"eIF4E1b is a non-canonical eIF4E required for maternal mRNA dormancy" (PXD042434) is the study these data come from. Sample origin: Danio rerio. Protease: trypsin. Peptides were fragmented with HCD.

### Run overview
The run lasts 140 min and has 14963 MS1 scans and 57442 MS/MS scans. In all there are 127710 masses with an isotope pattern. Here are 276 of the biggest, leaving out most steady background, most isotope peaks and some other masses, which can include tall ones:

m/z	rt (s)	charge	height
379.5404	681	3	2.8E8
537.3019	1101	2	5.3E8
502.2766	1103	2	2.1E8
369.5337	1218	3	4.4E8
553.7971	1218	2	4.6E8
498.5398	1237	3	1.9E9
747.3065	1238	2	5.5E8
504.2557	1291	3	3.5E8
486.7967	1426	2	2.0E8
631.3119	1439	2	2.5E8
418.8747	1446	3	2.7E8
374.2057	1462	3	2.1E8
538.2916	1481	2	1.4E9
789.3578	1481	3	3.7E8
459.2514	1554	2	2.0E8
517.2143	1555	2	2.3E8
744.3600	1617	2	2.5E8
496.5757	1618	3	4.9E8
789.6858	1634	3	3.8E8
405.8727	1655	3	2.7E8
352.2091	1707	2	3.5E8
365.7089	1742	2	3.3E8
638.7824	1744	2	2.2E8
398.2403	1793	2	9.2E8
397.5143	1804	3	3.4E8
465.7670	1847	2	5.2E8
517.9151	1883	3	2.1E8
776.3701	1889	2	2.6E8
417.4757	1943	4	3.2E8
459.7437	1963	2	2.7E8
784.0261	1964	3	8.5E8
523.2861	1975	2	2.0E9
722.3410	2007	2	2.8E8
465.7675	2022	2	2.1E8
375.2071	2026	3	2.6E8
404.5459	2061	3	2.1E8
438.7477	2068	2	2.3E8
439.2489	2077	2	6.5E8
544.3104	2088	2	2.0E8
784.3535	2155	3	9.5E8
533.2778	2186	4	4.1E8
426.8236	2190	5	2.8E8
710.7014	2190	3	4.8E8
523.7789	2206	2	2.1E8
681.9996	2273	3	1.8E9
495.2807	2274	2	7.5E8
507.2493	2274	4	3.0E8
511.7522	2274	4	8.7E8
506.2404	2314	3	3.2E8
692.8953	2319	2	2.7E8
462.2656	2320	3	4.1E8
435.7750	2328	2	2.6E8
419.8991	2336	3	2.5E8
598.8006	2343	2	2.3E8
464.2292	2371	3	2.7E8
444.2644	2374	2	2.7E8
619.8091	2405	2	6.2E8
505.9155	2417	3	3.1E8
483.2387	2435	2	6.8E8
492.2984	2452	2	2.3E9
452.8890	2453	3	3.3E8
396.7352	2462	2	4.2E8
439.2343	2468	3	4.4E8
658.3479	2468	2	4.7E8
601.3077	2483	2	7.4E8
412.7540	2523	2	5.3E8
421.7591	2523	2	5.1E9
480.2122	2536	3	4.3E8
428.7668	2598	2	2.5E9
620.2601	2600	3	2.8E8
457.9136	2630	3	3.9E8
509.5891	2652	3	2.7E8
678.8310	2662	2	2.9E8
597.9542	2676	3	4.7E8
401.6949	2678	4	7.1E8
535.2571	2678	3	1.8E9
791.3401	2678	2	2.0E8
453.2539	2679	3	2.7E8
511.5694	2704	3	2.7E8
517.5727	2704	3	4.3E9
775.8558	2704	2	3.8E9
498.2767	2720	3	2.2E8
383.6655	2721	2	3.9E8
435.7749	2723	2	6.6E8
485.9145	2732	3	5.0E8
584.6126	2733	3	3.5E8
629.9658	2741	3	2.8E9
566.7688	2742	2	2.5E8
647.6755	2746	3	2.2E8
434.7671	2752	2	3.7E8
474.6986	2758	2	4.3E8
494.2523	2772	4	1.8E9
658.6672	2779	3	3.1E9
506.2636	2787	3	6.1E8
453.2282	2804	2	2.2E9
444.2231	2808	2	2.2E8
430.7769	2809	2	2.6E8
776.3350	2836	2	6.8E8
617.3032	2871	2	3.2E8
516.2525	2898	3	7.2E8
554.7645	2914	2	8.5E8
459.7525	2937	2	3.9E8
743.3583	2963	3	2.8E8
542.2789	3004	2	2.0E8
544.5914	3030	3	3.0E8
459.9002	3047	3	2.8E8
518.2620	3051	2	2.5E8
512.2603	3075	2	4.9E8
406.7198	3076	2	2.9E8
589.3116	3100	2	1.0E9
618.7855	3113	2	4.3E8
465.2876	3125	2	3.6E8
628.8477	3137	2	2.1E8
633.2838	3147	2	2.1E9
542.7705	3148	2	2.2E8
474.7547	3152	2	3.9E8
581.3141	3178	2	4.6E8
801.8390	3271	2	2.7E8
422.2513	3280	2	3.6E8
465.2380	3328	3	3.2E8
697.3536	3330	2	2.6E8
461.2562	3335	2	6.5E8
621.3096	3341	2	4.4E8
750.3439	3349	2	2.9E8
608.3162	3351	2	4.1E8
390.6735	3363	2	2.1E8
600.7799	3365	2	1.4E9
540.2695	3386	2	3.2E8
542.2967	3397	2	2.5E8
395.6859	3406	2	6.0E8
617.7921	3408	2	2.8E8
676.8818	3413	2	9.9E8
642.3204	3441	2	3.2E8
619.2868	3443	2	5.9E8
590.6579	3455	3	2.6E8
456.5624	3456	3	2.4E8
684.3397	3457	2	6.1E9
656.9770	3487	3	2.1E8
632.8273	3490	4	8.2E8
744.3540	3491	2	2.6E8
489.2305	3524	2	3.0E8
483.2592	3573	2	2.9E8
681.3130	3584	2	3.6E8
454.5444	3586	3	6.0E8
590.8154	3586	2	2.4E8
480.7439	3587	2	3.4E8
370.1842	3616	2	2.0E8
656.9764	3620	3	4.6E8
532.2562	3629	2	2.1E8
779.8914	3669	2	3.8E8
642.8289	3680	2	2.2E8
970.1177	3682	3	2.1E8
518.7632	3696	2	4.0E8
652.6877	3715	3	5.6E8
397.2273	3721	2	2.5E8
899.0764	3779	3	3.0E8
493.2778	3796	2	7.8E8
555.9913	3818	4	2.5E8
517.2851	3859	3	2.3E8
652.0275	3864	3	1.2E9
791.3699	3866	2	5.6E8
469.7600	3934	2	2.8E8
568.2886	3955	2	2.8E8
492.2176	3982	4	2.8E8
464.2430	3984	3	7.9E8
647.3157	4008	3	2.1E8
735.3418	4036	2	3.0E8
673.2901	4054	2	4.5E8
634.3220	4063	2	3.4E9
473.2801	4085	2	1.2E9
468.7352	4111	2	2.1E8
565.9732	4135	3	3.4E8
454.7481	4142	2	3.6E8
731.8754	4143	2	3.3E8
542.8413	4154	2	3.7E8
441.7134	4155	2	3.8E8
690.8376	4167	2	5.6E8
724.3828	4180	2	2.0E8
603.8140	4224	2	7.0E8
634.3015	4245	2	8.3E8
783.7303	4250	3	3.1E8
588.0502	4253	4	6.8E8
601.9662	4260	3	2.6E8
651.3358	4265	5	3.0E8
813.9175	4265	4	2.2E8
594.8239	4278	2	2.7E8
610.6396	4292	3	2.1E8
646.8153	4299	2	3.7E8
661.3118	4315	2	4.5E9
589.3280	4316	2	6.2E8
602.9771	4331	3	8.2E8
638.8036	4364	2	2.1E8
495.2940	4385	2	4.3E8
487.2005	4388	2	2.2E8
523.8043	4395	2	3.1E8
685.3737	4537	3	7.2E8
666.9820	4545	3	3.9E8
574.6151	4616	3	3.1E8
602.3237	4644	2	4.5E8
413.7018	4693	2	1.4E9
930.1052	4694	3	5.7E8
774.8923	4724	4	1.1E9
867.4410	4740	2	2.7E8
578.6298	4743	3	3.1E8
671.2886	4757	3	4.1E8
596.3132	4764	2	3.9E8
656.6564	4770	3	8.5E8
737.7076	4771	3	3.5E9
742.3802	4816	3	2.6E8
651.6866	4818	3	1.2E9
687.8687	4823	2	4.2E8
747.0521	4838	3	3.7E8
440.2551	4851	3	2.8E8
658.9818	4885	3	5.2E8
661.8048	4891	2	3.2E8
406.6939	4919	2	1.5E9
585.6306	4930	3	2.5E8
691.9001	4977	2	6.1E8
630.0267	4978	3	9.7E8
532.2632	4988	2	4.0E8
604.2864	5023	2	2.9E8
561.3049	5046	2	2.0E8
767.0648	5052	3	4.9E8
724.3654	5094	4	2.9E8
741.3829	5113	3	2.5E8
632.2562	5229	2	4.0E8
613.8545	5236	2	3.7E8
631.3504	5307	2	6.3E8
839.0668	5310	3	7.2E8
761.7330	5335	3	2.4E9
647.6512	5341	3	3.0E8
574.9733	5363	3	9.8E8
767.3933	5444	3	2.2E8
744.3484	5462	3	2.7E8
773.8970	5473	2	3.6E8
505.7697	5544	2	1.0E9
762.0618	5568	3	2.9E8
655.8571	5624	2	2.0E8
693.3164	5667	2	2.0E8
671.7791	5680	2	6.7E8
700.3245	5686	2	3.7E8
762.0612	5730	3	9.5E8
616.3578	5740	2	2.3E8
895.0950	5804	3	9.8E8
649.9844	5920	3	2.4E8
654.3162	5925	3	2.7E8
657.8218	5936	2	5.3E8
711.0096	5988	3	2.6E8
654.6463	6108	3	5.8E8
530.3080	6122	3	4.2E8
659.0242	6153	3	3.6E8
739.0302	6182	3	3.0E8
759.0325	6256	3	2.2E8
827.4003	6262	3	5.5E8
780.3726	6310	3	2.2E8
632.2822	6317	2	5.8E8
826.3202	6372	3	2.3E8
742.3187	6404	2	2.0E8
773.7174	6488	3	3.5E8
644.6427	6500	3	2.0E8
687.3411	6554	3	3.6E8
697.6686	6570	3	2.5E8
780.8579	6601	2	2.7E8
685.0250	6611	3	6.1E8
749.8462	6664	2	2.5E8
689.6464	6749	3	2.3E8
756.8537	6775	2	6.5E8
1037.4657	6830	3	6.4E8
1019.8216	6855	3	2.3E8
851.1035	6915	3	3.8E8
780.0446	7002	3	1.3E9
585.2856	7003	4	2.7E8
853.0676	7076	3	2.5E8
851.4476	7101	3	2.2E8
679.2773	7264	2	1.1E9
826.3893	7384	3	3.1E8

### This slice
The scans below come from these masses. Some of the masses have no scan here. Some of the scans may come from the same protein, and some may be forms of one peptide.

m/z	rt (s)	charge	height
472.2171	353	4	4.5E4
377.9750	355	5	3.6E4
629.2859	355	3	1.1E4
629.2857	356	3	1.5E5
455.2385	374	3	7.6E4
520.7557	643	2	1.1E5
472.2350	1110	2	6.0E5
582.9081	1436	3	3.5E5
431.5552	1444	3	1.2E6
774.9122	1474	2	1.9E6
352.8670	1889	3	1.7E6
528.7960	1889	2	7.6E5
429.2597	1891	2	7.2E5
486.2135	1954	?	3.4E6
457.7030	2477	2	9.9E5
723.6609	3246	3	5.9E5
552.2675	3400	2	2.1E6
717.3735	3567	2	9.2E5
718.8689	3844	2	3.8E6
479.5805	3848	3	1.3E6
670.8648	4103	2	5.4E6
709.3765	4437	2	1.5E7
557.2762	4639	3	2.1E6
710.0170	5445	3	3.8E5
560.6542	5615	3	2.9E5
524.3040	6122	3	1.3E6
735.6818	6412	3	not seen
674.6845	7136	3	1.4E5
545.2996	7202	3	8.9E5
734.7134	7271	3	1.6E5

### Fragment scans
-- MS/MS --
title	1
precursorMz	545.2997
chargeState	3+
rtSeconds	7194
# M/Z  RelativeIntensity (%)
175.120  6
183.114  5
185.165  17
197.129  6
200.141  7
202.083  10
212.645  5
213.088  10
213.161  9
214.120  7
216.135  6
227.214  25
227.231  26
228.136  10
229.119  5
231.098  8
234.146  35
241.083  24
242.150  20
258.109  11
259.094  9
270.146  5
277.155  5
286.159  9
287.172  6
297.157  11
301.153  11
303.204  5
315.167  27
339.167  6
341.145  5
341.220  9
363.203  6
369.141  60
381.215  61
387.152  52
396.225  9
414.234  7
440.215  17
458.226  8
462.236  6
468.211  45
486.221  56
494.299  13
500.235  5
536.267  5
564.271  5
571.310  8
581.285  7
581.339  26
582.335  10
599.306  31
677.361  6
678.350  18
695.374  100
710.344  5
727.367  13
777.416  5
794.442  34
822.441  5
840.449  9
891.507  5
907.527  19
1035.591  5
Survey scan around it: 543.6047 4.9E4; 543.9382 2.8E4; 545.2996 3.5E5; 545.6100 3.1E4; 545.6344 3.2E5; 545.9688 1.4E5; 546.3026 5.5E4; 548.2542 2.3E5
Peptide candidates: {"EEQVIQLVNSIFSK": "very strong, 99%"}
Fragment ions: 695.374 (y6) | 381.215 (y3) | 369.141 (b3-H2O) | 486.221 (b4) | 387.152 (b3) | 468.211 (b4-H2O) | 234.146 (y2) | 794.442 (y7) | 599.306 (b5) | 315.167 (int NSI) | 241.083 (b2-H2O) | 242.150 (int IQ) | 907.527 (y8) | 678.350 (y6-NH3) | 185.165 (int VI-CO) | 494.299 (y4) | 727.367 (b6) | 258.109 (int EQ) | 297.157 (int NSI-H2O) | 301.153 (int VNS) | 202.083 (int NS) | 228.136 (int QV) | 259.094 (b2) | 341.220 (int QVI) | 840.449 (b7) | 213.161 (int VI) | 231.098 (a2) | 571.310 (a5) | 458.226 (a4) | 200.141 (int QV-CO) | 214.120 (int VN) | 414.234 (int LVNS) | 216.135 (y2-H2O) | 677.361 (y6-H2O) | 462.236 (int NSIF) | 363.203 (y3-H2O) | 1035.591 (y9) | 710.344 (b6-NH3) | 822.441 (b7-H2O) | 777.416 (y7-NH3)

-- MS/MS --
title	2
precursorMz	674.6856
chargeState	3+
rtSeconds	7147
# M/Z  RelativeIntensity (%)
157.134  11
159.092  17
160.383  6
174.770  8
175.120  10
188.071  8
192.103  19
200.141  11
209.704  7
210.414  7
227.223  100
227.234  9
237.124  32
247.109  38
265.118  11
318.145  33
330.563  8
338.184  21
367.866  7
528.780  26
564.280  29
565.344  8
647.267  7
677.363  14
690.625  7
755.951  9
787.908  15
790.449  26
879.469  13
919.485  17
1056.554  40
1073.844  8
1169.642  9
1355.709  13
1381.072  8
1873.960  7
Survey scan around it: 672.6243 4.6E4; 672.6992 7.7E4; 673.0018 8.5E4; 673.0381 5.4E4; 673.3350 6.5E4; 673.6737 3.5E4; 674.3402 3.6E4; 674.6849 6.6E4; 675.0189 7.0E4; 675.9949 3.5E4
Peptide candidates: {"YTALFADAIHELLPEYR": "very strong, 99%"}
Fragment ions: 1056.554 (y8) | 247.109 (b2-H2O) | 318.145 (b3-H2O) | 237.124 (a2) | 564.280 (y4) | 528.780 (y8++) | 790.449 (y6) | 338.184 (y2) | 919.485 (y7) | 677.363 (y5) | 1355.709 (y11) | 879.469 (y15++) | 265.118 (b2) | 175.120 (y1) | 1169.642 (y9)

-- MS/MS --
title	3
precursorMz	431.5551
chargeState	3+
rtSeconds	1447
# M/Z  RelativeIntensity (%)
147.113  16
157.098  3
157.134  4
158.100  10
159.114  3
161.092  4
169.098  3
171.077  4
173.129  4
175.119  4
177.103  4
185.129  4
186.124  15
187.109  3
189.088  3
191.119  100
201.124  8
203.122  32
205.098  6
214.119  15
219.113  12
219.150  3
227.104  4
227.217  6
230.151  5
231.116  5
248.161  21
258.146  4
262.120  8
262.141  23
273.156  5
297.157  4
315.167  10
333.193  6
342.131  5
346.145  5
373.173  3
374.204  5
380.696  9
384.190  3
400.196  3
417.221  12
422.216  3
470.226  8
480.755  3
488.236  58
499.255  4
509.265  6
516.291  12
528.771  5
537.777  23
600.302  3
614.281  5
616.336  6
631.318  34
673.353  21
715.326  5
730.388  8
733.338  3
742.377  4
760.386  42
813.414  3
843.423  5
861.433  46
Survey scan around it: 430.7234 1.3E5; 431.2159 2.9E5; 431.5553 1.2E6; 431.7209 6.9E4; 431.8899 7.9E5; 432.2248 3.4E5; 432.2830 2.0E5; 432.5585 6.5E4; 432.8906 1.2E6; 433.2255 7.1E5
Peptide candidates: {"AFGGVTSGKPEDK": "very strong, 99%"}
Fragment ions: 191.119 (a2) | 488.236 (y4) | 861.433 (y8) | 760.386 (y7) | 537.777 (y11++) | 262.141 (y2) | 673.353 (y6) | 147.113 (y1) | 214.119 (int GGV) | 186.124 (int GK) | 219.113 (b2) | 315.167 (int GGVT) | 380.696 (y7++) | 262.120 (int FGG) | 470.226 (y4-H2O) | 201.124 (int VT) | 616.336 (y5) | 205.098 (int FG) | 509.265 (y10++) | 374.204 (int TSGK) | 528.771 (y11-H2O++) | 843.423 (y8-H2O) | 273.156 (int SGK) | 342.131 (int PED) | 742.377 (y7-H2O) | 161.092 (int TS-CO) | 227.104 (int PE) | 173.129 (int VT-CO) | 177.103 (int FG-CO) | 171.077 (int TS-H2O) | 258.146 (int GVT) | 157.098 (int GV) | 373.173 (y3-H2O) | 480.755 (y9++) | 189.088 (int TS) | 422.216 (y8-H2O++)

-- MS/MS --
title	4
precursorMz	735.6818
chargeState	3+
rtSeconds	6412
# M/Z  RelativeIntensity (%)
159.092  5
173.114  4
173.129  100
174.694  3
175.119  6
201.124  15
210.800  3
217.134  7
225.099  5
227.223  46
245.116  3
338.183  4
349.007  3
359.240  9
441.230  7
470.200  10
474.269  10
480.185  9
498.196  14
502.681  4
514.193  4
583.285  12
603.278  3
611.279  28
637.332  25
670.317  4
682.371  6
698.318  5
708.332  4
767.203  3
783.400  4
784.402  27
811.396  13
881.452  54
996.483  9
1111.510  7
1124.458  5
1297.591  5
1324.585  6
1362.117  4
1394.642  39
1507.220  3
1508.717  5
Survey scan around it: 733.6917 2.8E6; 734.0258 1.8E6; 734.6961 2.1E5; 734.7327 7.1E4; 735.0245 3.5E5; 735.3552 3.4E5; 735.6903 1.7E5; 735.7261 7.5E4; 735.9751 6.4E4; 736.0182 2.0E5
Peptide candidates: {"SLGDTSHLPWDDPFYDIAR": "very strong, 99%"}
Fragment ions: 173.129 (a2) | 881.452 (y7) | 1394.642 (y11) | 784.402 (y6) | 637.332 (y5) | 201.124 (b2) | 811.396 (b8) | 474.269 (y4) | 359.240 (y3) | 996.483 (y8) | 441.230 (y7++) | 1111.510 (y9) | 1324.585 (b12) | 175.119 (y1) | 1297.591 (y10) | 225.099 (int SH) | 698.318 (b7) | 159.092 (Imm-W) | 338.183 (int SHL) | 670.317 (a7) | 783.400 (a8) | 514.193 (int PWDD)

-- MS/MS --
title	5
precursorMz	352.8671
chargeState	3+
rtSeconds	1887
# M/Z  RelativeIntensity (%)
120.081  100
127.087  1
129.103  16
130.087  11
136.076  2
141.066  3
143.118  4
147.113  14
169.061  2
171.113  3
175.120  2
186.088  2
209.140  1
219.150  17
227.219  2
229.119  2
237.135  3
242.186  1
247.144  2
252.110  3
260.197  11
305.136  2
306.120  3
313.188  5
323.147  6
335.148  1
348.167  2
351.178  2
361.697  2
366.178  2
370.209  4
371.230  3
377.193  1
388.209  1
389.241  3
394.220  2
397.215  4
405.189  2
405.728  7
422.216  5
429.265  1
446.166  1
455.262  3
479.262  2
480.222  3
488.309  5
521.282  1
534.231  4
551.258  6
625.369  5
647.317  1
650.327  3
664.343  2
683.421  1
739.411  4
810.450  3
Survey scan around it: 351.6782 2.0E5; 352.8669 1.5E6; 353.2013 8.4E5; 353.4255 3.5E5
Peptide candidates: {"FVANHVELK": "very strong, 99%"}
Fragment ions: 120.081 (Imm-F) | 219.150 (a2) | 129.103 (y1-H2O) | 147.113 (y1) | 130.087 (y1-NH3) | 260.197 (y2) | 405.728 (y7++) | 323.147 (int ANH) | 313.188 (y5++) | 625.369 (y5) | 488.309 (y4) | 422.216 (int VANH) | 370.209 (y6++) | 143.118 (int VA-CO) | 397.215 (y7-NH3++) | 739.411 (y6) | 810.450 (y7) | 455.262 (y8++) | 389.241 (y3) | 171.113 (int VA) | 237.135 (int HV) | 252.110 (int NH) | 371.230 (y3-H2O) | 480.222 (int NHVE) | 366.178 (int HVE) | 361.697 (y6-NH3++) | 229.119 (int VE) | 348.167 (int HVE-H2O) | 351.178 (int NHV) | 186.088 (int AN) | 479.262 (int HVEL) | 247.144 (b2) | 209.140 (int HV-CO) | 242.186 (y2-H2O)

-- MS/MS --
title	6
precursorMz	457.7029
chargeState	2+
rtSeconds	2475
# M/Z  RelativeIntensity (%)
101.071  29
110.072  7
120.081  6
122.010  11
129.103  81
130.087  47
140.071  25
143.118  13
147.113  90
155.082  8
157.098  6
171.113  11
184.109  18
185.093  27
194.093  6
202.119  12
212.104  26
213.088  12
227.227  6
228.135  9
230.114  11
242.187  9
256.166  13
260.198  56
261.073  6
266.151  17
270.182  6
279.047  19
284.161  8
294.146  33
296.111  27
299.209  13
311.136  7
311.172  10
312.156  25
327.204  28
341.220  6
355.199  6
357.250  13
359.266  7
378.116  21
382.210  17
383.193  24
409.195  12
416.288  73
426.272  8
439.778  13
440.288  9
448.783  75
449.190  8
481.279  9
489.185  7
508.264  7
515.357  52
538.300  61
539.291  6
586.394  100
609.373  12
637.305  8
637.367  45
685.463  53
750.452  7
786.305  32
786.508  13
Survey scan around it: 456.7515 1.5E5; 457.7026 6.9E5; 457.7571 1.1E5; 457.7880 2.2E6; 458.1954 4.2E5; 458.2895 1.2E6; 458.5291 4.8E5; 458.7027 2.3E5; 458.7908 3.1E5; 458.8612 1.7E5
Peptide candidates: {"KC[+45.9877]EVLC[+45.9877]K": "strong, 90%"}
Fragment ions: 147.113 (y1) | 129.103 (y1-H2O) | 130.087 (y1-NH3) | 786.305 (y6) | 296.111 (y2) | 409.195 (y3) | 637.305 (y5) | 449.190 (p-NH3++) | 508.264 (y4) | 489.185 (b4-NH3) | 261.073 (b2-NH3)

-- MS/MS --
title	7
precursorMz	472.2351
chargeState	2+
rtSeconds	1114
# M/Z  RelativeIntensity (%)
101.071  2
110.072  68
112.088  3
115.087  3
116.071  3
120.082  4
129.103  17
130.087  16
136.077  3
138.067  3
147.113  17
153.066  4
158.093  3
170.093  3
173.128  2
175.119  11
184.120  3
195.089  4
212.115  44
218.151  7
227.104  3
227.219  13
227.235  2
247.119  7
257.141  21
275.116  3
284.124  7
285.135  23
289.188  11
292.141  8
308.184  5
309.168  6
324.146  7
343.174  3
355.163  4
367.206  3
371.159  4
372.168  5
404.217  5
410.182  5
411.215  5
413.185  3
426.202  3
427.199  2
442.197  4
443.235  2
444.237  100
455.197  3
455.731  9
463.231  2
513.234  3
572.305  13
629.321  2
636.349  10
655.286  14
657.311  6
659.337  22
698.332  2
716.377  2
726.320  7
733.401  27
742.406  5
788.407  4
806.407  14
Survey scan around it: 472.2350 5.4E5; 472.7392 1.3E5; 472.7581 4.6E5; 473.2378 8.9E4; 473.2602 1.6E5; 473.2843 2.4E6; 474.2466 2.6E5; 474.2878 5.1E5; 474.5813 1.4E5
Peptide candidates: {"HFSPADAAK": "very strong, 99%"}
Fragment ions: 110.072 (Imm-H) | 285.135 (b2) | 659.337 (y7) | 257.141 (a2) | 147.113 (y1) | 129.103 (y1-H2O) | 130.087 (y1-NH3) | 655.286 (b6) | 806.407 (y8) | 572.305 (y6) | 289.188 (y3) | 284.124 (int PAD) | 218.151 (y2) | 726.320 (b7) | 372.168 (b3) | 404.217 (y4) | 355.163 (int PADA) | 120.082 (Imm-F) | 371.159 (int SPAD) | 426.202 (int PADAA) | 698.332 (a7) | 463.231 (p-H2O++)

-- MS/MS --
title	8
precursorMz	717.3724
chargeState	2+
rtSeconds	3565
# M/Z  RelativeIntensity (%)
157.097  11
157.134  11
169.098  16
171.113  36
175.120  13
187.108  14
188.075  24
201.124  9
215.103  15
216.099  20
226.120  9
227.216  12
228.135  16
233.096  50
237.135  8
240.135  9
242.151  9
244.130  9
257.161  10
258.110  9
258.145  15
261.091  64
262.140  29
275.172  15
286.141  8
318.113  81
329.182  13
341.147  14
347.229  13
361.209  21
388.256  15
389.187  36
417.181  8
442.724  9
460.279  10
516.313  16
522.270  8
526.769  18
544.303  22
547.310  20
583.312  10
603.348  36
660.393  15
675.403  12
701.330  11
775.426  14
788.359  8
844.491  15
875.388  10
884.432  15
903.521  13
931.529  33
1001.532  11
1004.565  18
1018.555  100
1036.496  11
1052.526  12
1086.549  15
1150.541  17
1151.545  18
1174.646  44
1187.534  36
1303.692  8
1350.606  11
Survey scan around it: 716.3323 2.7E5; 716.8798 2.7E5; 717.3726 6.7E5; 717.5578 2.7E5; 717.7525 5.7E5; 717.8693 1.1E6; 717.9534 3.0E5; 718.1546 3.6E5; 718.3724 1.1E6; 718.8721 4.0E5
Peptide candidates: {"VAINNM(ox)DLSVVDK": "strong, 90%"}
Fragment ions: 171.113 (b2) | 262.140 (y2) | 361.209 (y3) | 547.310 (y5) | 1151.545 (y10 isotope) | 1150.541 (y10) | 660.393 (y6) | 1086.549 (y10-CH4SO) | 775.426 (y7) | 1036.496 (y9) | 460.279 (y4) | 244.130 (y2-H2O)

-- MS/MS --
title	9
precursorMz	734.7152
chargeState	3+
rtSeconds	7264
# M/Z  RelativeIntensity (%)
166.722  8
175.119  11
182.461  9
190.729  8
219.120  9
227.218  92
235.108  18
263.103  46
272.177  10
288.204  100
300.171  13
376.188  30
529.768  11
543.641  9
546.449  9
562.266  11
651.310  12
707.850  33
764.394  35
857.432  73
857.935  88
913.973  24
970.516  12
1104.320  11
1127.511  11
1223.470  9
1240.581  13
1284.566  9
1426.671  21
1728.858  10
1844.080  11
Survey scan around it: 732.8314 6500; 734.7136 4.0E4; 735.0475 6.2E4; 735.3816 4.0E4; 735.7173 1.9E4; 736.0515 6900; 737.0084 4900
Peptide candidates: {"FDLLWLIQDRPDAESDLR": "very strong, 99%"}
Fragment ions: 288.204 (y2) | 857.935 (y14++ isotope) | 857.432 (y14++) | 263.103 (b2) | 764.394 (y13++) | 707.850 (y12++) | 376.188 (b3) | 913.973 (y15++) | 235.108 (a2) | 300.171 (int LW) | 970.516 (y16++) | 651.310 (y11++) | 175.119 (y1) | 529.768 (y9++) | 272.177 (int LW-CO)

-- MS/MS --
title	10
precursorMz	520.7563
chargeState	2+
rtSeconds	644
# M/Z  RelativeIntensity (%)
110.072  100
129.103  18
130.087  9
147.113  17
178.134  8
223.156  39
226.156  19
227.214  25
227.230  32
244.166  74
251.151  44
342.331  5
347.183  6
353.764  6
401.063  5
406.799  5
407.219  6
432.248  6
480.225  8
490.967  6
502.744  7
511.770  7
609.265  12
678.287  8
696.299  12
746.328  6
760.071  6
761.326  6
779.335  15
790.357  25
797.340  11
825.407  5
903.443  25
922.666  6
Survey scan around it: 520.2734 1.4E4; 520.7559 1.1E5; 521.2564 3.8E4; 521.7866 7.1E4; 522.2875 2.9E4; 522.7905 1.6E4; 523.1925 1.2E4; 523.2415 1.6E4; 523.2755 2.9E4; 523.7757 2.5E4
Peptide candidates: {"HLNDESTPK": "very strong, 99%"}
Fragment ions: 110.072 (Imm-H) | 244.166 (y2) | 251.151 (b2) | 223.156 (a2) | 790.357 (y7) | 903.443 (y8) | 226.156 (y2-H2O) | 129.103 (y1-H2O) | 147.113 (y1) | 779.335 (b7-H2O) | 609.265 (b5) | 696.299 (b6) | 797.340 (b7) | 130.087 (y1-NH3) | 480.225 (b4) | 678.287 (b6-H2O) | 347.183 (b3-H2O) | 432.248 (y4)

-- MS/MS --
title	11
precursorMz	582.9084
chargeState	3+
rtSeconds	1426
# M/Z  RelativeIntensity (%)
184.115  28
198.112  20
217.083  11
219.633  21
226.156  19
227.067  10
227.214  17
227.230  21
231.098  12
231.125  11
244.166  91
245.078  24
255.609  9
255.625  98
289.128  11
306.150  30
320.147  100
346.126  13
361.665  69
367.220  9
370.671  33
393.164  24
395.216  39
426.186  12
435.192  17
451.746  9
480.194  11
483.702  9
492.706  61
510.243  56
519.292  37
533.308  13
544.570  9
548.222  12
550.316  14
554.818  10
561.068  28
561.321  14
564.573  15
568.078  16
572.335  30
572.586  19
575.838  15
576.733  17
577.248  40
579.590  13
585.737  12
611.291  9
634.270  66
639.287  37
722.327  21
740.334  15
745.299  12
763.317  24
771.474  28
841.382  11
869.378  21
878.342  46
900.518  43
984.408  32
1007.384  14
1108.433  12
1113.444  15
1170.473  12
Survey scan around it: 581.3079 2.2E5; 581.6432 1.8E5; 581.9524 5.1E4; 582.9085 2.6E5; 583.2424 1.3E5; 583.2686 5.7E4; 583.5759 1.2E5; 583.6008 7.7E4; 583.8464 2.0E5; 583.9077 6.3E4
Peptide candidates: {"RTHDETEDEGPSC[+45.9877]PK": "strong, 90%"}
Fragment ions: 320.147 (b5++) | 255.625 (b4++) | 244.166 (y2) | 361.665 (b6-H2O++) | 634.270 (y6) | 492.706 (b8++) | 510.243 (b4) | 878.342 (y8) | 577.248 (y5) | 395.216 (b3) | 639.287 (b5) | 370.671 (b6++) | 984.408 (b8) | 245.078 (int DE) | 763.317 (y7) | 393.164 (y3) | 869.378 (b7) | 722.327 (b6-H2O) | 198.112 (b3++) | 226.156 (y2-H2O) | 576.733 (b10-H2O++) | 435.192 (b7++) | 1113.444 (b9) | 740.334 (b6) | 1007.384 (y9) | 346.126 (int DET) | 1170.473 (b10) | 548.222 (b9-H2O++) | 1108.433 (y10) | 745.299 (y7-H2O) | 426.186 (b7-H2O++) | 585.737 (b10++) | 231.098 (int ET) | 480.194 (y4) | 217.083 (int DE-CO) | 841.382 (a7) | 289.128 (y5++) | 227.067 (int DE-H2O) | 611.291 (a5) | 367.220 (a3) | 483.702 (b8-H2O++)

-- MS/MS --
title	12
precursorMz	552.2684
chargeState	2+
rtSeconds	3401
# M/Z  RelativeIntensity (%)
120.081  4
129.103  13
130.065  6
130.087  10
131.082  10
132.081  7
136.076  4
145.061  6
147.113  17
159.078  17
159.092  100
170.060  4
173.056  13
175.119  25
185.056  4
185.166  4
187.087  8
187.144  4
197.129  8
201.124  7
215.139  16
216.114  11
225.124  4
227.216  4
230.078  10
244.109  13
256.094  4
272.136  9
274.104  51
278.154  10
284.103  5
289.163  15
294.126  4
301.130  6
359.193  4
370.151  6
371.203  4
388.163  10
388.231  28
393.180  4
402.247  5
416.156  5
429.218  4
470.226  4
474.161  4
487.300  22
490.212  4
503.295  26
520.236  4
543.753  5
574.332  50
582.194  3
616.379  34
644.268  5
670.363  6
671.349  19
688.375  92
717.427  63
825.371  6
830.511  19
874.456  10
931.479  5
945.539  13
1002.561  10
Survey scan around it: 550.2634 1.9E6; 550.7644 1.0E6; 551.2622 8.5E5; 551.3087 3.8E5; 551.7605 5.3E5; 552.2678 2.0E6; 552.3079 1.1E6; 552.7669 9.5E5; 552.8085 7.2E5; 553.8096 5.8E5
Peptide candidates: {"DGGWNSVVNR": "very strong, 99%"}
Fragment ions: 159.092 (Imm-W) | 688.375 (y6) | 574.332 (y5) | 388.231 (y3) | 175.119 (y1) | 487.300 (y4) | 671.349 (y6-NH3) | 289.163 (y2) | 173.056 (b2) | 244.109 (int GW) | 216.114 (int GW-CO) | 230.078 (b3) | 874.456 (y7) | 388.163 (a4) | 272.136 (y2-NH3) | 145.061 (a2) | 670.363 (y6-H2O) | 301.130 (int WN) | 931.479 (y8) | 543.753 (p-NH3++) | 416.156 (b4) | 371.203 (y3-NH3) | 429.218 (y7-NH3++)

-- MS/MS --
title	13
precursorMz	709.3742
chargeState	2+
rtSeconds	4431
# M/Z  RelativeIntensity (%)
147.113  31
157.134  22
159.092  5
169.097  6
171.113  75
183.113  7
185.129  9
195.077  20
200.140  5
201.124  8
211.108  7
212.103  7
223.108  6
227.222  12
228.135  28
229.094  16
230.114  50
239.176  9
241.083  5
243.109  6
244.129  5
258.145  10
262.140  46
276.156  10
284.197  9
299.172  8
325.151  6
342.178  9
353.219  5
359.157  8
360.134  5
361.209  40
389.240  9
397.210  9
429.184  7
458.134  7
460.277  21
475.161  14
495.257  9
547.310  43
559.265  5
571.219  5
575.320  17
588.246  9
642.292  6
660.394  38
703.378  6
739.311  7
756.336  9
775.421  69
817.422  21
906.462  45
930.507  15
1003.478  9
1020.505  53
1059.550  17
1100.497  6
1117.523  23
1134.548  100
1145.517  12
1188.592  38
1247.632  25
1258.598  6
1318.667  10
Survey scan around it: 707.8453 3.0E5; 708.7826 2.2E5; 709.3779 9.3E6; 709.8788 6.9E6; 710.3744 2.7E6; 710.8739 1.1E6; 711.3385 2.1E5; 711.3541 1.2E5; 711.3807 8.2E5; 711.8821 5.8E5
Relative to scan 8, the neutral mass is about 16.00 Da lighter. Shared peaks include that scan's b2, y2, y3, y4, y5, y6 and y7. Shifted by that mass: scan 8's y9 to 1020.505, y10 to 1134.548.
Peptide candidates: {"VAINNMDLSVVDK": "very strong, 99%"}
Fragment ions: 1134.548 (y10) | 171.113 (b2) | 775.421 (y7) | 1020.505 (y9) | 262.140 (y2) | 906.462 (y8) | 547.310 (y5) | 361.209 (y3) | 660.394 (y6) | 147.113 (y1) | 228.135 (int IN) | 1247.632 (y11) | 1117.523 (y10-NH3) | 157.134 (int AI-CO) | 460.277 (y4) | 229.094 (int NN) | 475.161 (int NNMD) | 1318.667 (y12) | 342.178 (int INN) | 495.257 (b5-NH3) | 1003.478 (y9-NH3) | 284.197 (b3) | 185.129 (int AI) | 201.124 (int LS) | 299.172 (int AIN) | 183.113 (int LS-H2O) | 244.129 (y2-H2O) | 360.134 (int NNM) | 200.140 (int IN-CO) | 559.265 (y10-NH3++)
Further peaks fit a co-eluting peptide: TQEELNQWLEK/2 at m/z 709.35, with 230.114 (b2) | 276.156 (y2) | 359.157 (b3) | 389.240 (y3) | 575.320 (y4) | 703.378 (y5) | 817.422 (y6) | 930.507 (y7) | 1059.550 (y8) | 1188.592 (y9)

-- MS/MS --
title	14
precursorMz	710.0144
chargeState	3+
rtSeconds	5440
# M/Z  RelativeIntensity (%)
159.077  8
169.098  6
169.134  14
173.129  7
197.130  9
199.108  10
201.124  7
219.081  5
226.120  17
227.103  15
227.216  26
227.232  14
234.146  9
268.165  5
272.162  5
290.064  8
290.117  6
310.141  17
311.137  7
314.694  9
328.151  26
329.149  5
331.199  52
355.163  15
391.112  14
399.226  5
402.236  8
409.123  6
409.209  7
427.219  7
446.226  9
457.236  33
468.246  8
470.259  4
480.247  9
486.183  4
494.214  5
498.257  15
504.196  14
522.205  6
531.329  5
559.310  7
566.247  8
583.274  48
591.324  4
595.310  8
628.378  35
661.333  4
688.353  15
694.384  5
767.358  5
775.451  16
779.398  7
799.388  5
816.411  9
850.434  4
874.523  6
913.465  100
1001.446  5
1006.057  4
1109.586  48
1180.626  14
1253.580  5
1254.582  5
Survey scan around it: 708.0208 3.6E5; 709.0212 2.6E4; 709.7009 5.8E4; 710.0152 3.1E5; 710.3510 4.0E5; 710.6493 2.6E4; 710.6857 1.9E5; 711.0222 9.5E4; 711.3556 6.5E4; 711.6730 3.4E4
Peptide candidates: {"GTC[+45.9877]TLPETVAPVPQEIDPSK": "strong, 90%"}
Fragment ions: 913.465 (y8) | 331.199 (y3) | 583.274 (int PQEID) | 1109.586 (y10) | 457.236 (y8++) | 328.151 (int PET) | 310.141 (int PET-H2O) | 226.120 (int PQ) | 688.353 (y6) | 355.163 (int PQE) | 498.257 (y9-NH3++) | 227.103 (int PE) | 391.112 (b4-H2O) | 504.196 (b5-H2O) | 1180.626 (y11) | 169.134 (int PV-CO) | 199.108 (int PE-CO) | 446.226 (y4) | 197.130 (int PV) | 234.146 (y2) | 816.411 (y7) | 159.077 (b2) | 468.246 (int PQEI) | 290.064 (b3-H2O) | 595.310 (int PETVAP) | 427.219 (int PETV) | 173.129 (int TV-CO) | 559.310 (y5) | 201.124 (int TV) | 522.205 (b5) | 169.098 (int AP) | 409.123 (b4) | 272.162 (int TVA) | 799.388 (y7-NH3) | 494.214 (a5) | 268.165 (int VAP) | 1001.446 (b10-H2O)

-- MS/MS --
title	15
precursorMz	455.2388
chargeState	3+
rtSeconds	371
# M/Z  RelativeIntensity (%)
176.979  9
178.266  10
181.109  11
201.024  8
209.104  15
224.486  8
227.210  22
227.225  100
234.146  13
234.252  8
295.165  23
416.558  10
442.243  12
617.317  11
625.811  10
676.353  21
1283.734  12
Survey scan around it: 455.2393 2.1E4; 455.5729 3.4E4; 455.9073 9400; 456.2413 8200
Peptide candidates: {"IAHSAHAPHHASK": "strong, 90%"}
Fragment ions: 676.353 (y6) | 234.146 (y2) | 442.243 (y4) | 617.317 (b6) | 625.811 (y12++)

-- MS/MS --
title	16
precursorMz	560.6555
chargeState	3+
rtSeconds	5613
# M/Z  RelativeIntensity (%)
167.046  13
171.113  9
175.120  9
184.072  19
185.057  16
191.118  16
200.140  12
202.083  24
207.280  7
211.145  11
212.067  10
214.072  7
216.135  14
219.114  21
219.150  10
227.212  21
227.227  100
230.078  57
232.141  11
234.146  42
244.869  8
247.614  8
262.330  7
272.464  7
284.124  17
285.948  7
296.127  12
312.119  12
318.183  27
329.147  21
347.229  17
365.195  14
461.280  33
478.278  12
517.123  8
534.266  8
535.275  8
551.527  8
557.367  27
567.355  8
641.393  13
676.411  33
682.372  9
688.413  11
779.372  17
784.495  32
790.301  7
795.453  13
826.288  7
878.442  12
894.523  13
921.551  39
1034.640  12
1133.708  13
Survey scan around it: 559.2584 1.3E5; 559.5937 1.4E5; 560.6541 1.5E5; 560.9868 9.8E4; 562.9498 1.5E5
Peptide candidates: {"NDVAFVIHNLPIISK": "very strong, 99%"}
Fragment ions: 230.078 (b2) | 234.146 (y2) | 921.551 (y8) | 461.280 (y8++) | 676.411 (y12++) | 784.495 (y7) | 557.367 (y5) | 318.183 (int VAF) | 202.083 (a2) | 329.147 (b3) | 219.114 (int AF) | 347.229 (y3) | 191.118 (int AF-CO) | 365.195 (int IHN) | 216.135 (y2-H2O) | 1133.708 (y10) | 1034.640 (y9) | 312.119 (b3-NH3) | 478.278 (int IHNL) | 211.145 (int LP) | 212.067 (b2-H2O) | 171.113 (int VA) | 567.355 (y10++)

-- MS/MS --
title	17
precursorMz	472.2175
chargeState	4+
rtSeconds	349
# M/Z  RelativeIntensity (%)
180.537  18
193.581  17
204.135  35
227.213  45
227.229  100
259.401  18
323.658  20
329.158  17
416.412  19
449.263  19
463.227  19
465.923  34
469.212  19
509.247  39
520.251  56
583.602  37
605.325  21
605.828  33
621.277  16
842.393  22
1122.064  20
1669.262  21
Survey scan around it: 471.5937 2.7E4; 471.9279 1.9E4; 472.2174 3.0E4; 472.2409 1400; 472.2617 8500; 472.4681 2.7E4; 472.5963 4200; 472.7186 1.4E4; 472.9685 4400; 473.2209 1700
Peptide candidates: {"HGSGLGHSSSHGQHGSGSGR": "strong, 90%"}
Fragment ions: 520.251 (y6) | 509.247 (b6) | 583.602 (y19+++) | 842.393 (y9) | 323.658 (b7++) | 463.227 (y5) | 329.158 (y7++)

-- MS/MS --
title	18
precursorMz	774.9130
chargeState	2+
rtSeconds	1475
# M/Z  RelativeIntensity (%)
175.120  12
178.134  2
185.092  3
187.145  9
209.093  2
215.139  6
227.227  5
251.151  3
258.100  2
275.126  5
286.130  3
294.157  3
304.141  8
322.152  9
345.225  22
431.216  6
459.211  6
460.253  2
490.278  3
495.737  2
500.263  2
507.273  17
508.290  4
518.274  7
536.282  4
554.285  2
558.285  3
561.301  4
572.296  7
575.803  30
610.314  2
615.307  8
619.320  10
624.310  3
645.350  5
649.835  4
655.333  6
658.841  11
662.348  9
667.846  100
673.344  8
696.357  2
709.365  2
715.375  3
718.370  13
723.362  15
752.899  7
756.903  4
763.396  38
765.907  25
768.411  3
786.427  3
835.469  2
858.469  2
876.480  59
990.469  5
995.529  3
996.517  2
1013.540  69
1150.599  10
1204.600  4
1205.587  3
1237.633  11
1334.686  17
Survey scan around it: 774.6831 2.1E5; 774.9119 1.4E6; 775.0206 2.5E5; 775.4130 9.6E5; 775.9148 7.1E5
Peptide candidates: {"LTPSHHLTTTDVAR": "very strong, 99%"}
Fragment ions: 667.846 (y12++) | 1013.540 (y9) | 876.480 (y8) | 763.396 (y7) | 575.803 (y10++) | 765.907 (p-H2O++) | 345.225 (y3) | 507.273 (y9++) | 1334.686 (y12) | 718.370 (y13++) | 175.120 (y1) | 1237.633 (y11) | 658.841 (y12-H2O++) | 1150.599 (y10) | 619.320 (y11++) | 187.145 (a2) | 322.152 (int PSH) | 662.348 (y6) | 304.141 (int PSH-H2O) | 673.344 (b6) | 572.296 (int PSHHL) | 518.274 (b5-H2O) | 459.211 (int PSHH) | 215.139 (b2) | 655.333 (b6-H2O) | 275.126 (int HH) | 645.350 (a6) | 1204.600 (b11) | 536.282 (b5) | 508.290 (a5) | 561.301 (y5) | 251.151 (int HL) | 786.427 (b7) | 768.411 (b7-H2O) | 995.529 (y9-H2O) | 185.092 (int PS) | 858.469 (y8-H2O) | 996.517 (y9-NH3) | 610.314 (y11-H2O++) | 709.365 (y13-H2O++) | 460.253 (y4)

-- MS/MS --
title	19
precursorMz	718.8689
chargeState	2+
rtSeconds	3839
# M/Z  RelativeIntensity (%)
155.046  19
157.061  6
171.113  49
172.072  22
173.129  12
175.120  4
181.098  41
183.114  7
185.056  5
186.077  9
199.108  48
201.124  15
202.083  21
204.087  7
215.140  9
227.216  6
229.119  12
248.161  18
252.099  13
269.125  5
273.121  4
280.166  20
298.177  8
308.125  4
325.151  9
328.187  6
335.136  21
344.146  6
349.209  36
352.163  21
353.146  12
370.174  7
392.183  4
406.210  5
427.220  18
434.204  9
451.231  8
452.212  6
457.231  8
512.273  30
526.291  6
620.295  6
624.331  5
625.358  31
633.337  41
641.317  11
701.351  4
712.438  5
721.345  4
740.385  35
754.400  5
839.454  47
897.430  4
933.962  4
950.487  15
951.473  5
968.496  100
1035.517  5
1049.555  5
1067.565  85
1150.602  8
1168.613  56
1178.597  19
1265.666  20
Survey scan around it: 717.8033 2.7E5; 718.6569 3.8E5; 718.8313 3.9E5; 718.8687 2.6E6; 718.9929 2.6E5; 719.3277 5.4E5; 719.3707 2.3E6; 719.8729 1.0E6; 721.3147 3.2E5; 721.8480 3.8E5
Peptide candidates: {"GNPTVEVDLYTTK": "very strong, 99%"}
Fragment ions: 968.496 (y8) | 1067.565 (y9) | 1168.613 (y10) | 171.113 (int PT-CO) | 199.108 (int PT) | 839.454 (y7) | 181.098 (int PT-H2O) | 633.337 (y11++) | 349.209 (y3) | 740.385 (y6) | 625.358 (y5) | 512.273 (y4) | 172.072 (b2) | 352.163 (b4-H2O) | 280.166 (int PTV-H2O) | 1265.666 (y11) | 155.046 (b2-NH3) | 248.161 (y2) | 427.220 (int PTVE) | 950.487 (y8-H2O) | 201.124 (int TV) | 252.099 (b3-NH3) | 173.129 (int TV-CO) | 229.119 (int VE) | 353.146 (b4-NH3) | 641.317 (int PTVEVD) | 457.231 (int EVDL) | 298.177 (int PTV) | 451.231 (b5-H2O) | 1150.602 (y10-H2O) | 370.174 (b4) | 183.114 (int TV-H2O) | 344.146 (int EVD) | 452.212 (b5-NH3) | 328.187 (int VEV) | 526.291 (int PTVEV) | 951.473 (y8-NH3) | 1049.555 (y9-H2O) | 269.125 (b3) | 624.331 (y11-H2O++) | 392.183 (int DLY)

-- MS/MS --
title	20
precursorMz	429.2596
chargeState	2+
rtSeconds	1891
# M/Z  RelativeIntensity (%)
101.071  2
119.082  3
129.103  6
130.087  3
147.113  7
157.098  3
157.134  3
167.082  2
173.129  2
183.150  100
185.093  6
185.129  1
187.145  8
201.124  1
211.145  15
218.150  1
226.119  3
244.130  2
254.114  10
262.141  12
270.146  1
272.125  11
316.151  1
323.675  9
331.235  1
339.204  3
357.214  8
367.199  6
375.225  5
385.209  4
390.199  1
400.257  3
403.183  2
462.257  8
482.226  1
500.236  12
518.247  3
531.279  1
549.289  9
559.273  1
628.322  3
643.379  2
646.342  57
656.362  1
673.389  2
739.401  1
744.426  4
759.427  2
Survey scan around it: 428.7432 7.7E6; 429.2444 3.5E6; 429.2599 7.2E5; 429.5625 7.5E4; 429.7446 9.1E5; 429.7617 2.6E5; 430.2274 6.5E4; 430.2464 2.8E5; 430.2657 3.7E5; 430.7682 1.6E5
Peptide candidates: {"IAQDVLAK": "strong, 90%"}
Fragment ions: 147.113 (y1) | 129.103 (y1-H2O) | 744.426 (y7) | 157.134 (a2) | 130.087 (y1-NH3) | 673.389 (y6) | 101.071 (Imm-Q) | 331.235 (y3) | 185.129 (b2) | 201.124 (y2-NH3) | 218.150 (y2) | 656.362 (y6-NH3)

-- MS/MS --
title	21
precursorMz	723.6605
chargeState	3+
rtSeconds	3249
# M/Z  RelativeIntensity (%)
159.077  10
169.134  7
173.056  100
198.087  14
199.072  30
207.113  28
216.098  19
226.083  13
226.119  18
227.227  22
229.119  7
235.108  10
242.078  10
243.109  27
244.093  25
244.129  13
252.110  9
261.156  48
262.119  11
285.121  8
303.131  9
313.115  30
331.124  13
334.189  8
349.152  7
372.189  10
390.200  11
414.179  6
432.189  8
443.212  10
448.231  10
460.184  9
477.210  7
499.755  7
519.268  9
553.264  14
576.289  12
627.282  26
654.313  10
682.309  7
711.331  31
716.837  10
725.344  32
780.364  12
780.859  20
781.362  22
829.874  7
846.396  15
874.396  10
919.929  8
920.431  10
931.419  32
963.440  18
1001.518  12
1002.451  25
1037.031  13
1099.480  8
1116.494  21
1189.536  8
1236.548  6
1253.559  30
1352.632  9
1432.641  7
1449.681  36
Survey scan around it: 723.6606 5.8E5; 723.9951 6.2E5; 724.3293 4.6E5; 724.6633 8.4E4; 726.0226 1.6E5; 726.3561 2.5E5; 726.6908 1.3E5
Peptide candidates: {"N(deam)GASFNQPVHNAGYGTYENK": "strong, 95%"}
Fragment ions: 173.056 (b2) | 261.156 (y2) | 1449.681 (y13) | 931.419 (y8) | 725.344 (y13++) | 711.331 (y6) | 313.115 (b4-H2O) | 1253.559 (y11) | 207.113 (int SF-CO) | 243.109 (int NQ) | 627.282 (y11++) | 244.093 (b3) | 1002.451 (y9) | 781.362 (y14-NH3++ isotope) | 1116.494 (y10) | 780.859 (y14-NH3++) | 216.098 (a3) | 226.119 (int QP) | 963.440 (y17++) | 846.396 (y15++) | 553.264 (y4) | 226.083 (b3-H2O) | 331.124 (b4) | 244.129 (y2-NH3) | 576.289 (int PVHNAG) | 780.364 (y14-H2O++) | 390.200 (y3) | 262.119 (int FN) | 372.189 (y3-H2O) | 920.431 (y16++ isotope) | 654.313 (y5) | 874.396 (y7) | 716.837 (y13-NH3++) | 159.077 (int AS) | 235.108 (int SF) | 448.231 (int PVHN) | 460.184 (b5-H2O) | 303.131 (a4) | 1352.632 (y12) | 252.110 (int HN) | 519.268 (int PVHNA) | 334.189 (int PVH) | 919.929 (y16++) | 1099.480 (y10-NH3) | 349.152 (int SFN) | 477.210 (int SFNQ) | 1432.641 (y13-NH3)

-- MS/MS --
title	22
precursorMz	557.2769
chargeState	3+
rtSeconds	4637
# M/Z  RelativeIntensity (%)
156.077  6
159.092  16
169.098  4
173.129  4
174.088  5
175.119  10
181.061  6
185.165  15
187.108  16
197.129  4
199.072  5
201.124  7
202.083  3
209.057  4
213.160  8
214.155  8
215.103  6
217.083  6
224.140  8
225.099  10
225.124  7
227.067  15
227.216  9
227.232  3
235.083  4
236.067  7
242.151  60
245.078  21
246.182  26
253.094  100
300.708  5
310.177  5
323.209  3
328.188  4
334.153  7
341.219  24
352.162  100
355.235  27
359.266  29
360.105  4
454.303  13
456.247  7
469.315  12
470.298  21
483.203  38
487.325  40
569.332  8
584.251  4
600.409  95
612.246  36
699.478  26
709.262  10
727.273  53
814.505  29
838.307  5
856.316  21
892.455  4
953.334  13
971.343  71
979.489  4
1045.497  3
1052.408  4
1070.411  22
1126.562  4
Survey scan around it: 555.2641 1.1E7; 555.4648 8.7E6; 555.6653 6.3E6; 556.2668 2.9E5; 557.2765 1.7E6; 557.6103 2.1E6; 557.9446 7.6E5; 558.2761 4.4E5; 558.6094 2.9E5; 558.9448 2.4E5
Peptide candidates: {"DHVMEDEDVIQLVK": "very strong, 99%"}
Fragment ions: 253.094 (b2) | 352.162 (b3) | 600.409 (y5) | 971.343 (b8) | 242.151 (int IQ) | 727.273 (b6) | 487.325 (y4) | 483.203 (b4) | 612.246 (b5) | 359.266 (y3) | 814.505 (y7) | 355.235 (int IQL) | 246.182 (y2) | 699.478 (y6) | 341.219 (int VIQ) | 1070.411 (b9) | 470.298 (y4-NH3) | 245.078 (int ED) | 856.316 (b7) | 187.108 (int DV-CO) | 185.165 (int VI-CO) | 227.067 (int ED-H2O) | 953.334 (b8-H2O) | 454.303 (int VIQL) | 469.315 (y4-H2O) | 709.262 (b6-H2O) | 225.099 (a2) | 214.155 (int IQ-CO) | 213.160 (int VI) | 334.153 (b3-H2O) | 456.247 (int DVIQ) | 217.083 (int ED-CO) | 215.103 (int DV) | 300.708 (y5++) | 838.307 (b7-H2O) | 1052.408 (b9-H2O) | 328.188 (int DVI) | 584.251 (a5) | 235.083 (b2-H2O) | 360.105 (int DED)

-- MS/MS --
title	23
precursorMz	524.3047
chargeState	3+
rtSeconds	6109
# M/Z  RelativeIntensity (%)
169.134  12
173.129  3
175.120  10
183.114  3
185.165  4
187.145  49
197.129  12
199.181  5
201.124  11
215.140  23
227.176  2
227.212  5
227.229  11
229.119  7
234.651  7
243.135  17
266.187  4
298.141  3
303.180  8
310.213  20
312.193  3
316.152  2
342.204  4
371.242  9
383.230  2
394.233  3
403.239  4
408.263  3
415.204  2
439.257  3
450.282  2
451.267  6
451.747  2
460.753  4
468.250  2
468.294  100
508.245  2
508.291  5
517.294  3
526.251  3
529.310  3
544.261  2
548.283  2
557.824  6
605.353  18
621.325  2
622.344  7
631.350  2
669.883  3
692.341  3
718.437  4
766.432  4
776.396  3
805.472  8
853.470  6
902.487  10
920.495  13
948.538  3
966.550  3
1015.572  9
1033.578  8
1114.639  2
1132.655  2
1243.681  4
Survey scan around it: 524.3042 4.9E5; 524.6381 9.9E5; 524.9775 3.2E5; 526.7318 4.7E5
Peptide candidates: none found

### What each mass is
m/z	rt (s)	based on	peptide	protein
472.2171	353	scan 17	HGSGLGHSSSHGQHGSGSGR	HRNR of Homo sapiens, a contaminant
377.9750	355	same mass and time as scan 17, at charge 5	HGSGLGHSSSHGQHGSGSGR	HRNR of Homo sapiens, a contaminant
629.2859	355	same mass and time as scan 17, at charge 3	HGSGLGHSSSHGQHGSGSGR	HRNR of Homo sapiens, a contaminant
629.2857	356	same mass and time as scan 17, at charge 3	HGSGLGHSSSHGQHGSGSGR	HRNR of Homo sapiens, a contaminant
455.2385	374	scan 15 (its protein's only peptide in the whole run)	IAHSAHAPHHASK	rprd2a (rests on one peptide)
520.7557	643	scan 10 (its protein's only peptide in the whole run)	HLNDESTPK	fam49a (rests on one peptide)
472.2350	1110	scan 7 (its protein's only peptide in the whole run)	HFSPADAAK	ubl4a (rests on one peptide)
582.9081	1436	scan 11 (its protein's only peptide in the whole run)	RTHDETEDEGPSC[+45.9877]PK	rnaseh1 (rests on one peptide)
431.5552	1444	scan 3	AFGGVTSGKPEDK	acad9
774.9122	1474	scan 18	LTPSHHLTTTDVAR	rpn2
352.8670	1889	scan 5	FVANHVELK	rpn2
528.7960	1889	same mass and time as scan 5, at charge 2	FVANHVELK	rpn2
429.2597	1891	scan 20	IAQDVLAK	acad9
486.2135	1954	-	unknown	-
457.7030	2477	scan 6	KC[+45.9877]EVLC[+45.9877]K	tm9sf4
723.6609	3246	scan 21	N(deam)GASFNQPVHNAGYGTYENK	ddx3xa
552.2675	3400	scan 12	DGGWNSVVNR	ddx3xa
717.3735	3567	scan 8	VAINNM(ox)DLSVVDK	rpn2
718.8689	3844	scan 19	GNPTVEVDLYTTK	eno3
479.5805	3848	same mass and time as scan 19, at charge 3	GNPTVEVDLYTTK	eno3
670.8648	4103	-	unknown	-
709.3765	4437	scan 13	VAINNMDLSVVDK	rpn2
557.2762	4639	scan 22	DHVMEDEDVIQLVK	drg1
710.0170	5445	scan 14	GTC[+45.9877]TLPETVAPVPQEIDPSK	tm9sf4
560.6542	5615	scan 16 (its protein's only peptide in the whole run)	NDVAFVIHNLPIISK	sephs3 (rests on one peptide)
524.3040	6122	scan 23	unknown	-
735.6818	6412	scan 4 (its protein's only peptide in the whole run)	SLGDTSHLPWDDPFYDIAR	arhgap1 (rests on one peptide)
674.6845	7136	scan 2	YTALFADAIHELLPEYR	mcm7
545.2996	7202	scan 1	EEQVIQLVNSIFSK	rpn2
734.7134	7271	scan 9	FDLLWLIQDRPDAESDLR	mcm7

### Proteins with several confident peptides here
- Scans 1, 5, 8, 13 and 18: 4 peptides of Dolichyl-diphosphooligosaccharide--protein glycosyltransferase subunit 2 isoform X1 (rpn2, A0AC58GPH3). These scans cover residues 21-34, 228-241, 356-364 and 371-383 of its 642 residues.
- Scans 2 and 9: 2 peptides of DNA replication licensing factor MCM7 (mcm7, Q7ZVL6). These scans cover residues 73-89 and 515-532 of its 721 residues.
- Scans 3 and 20: 2 peptides of Complex I assembly factor ACAD9, mitochondrial (acad9, Q1ED16). These scans cover residues 260-272 and 610-617 of its 630 residues.
- Scans 6 and 14: 2 peptides of Transmembrane 9 superfamily member (tm9sf4, F1Q4U1). These scans cover residues 103-109 and 234-253 of its 651 residues.
- Scans 12 and 21: 2 peptides of RNA helicase (ddx3xa, A0A8M9QFI7). These scans cover residues 228-257 of its 841 residues.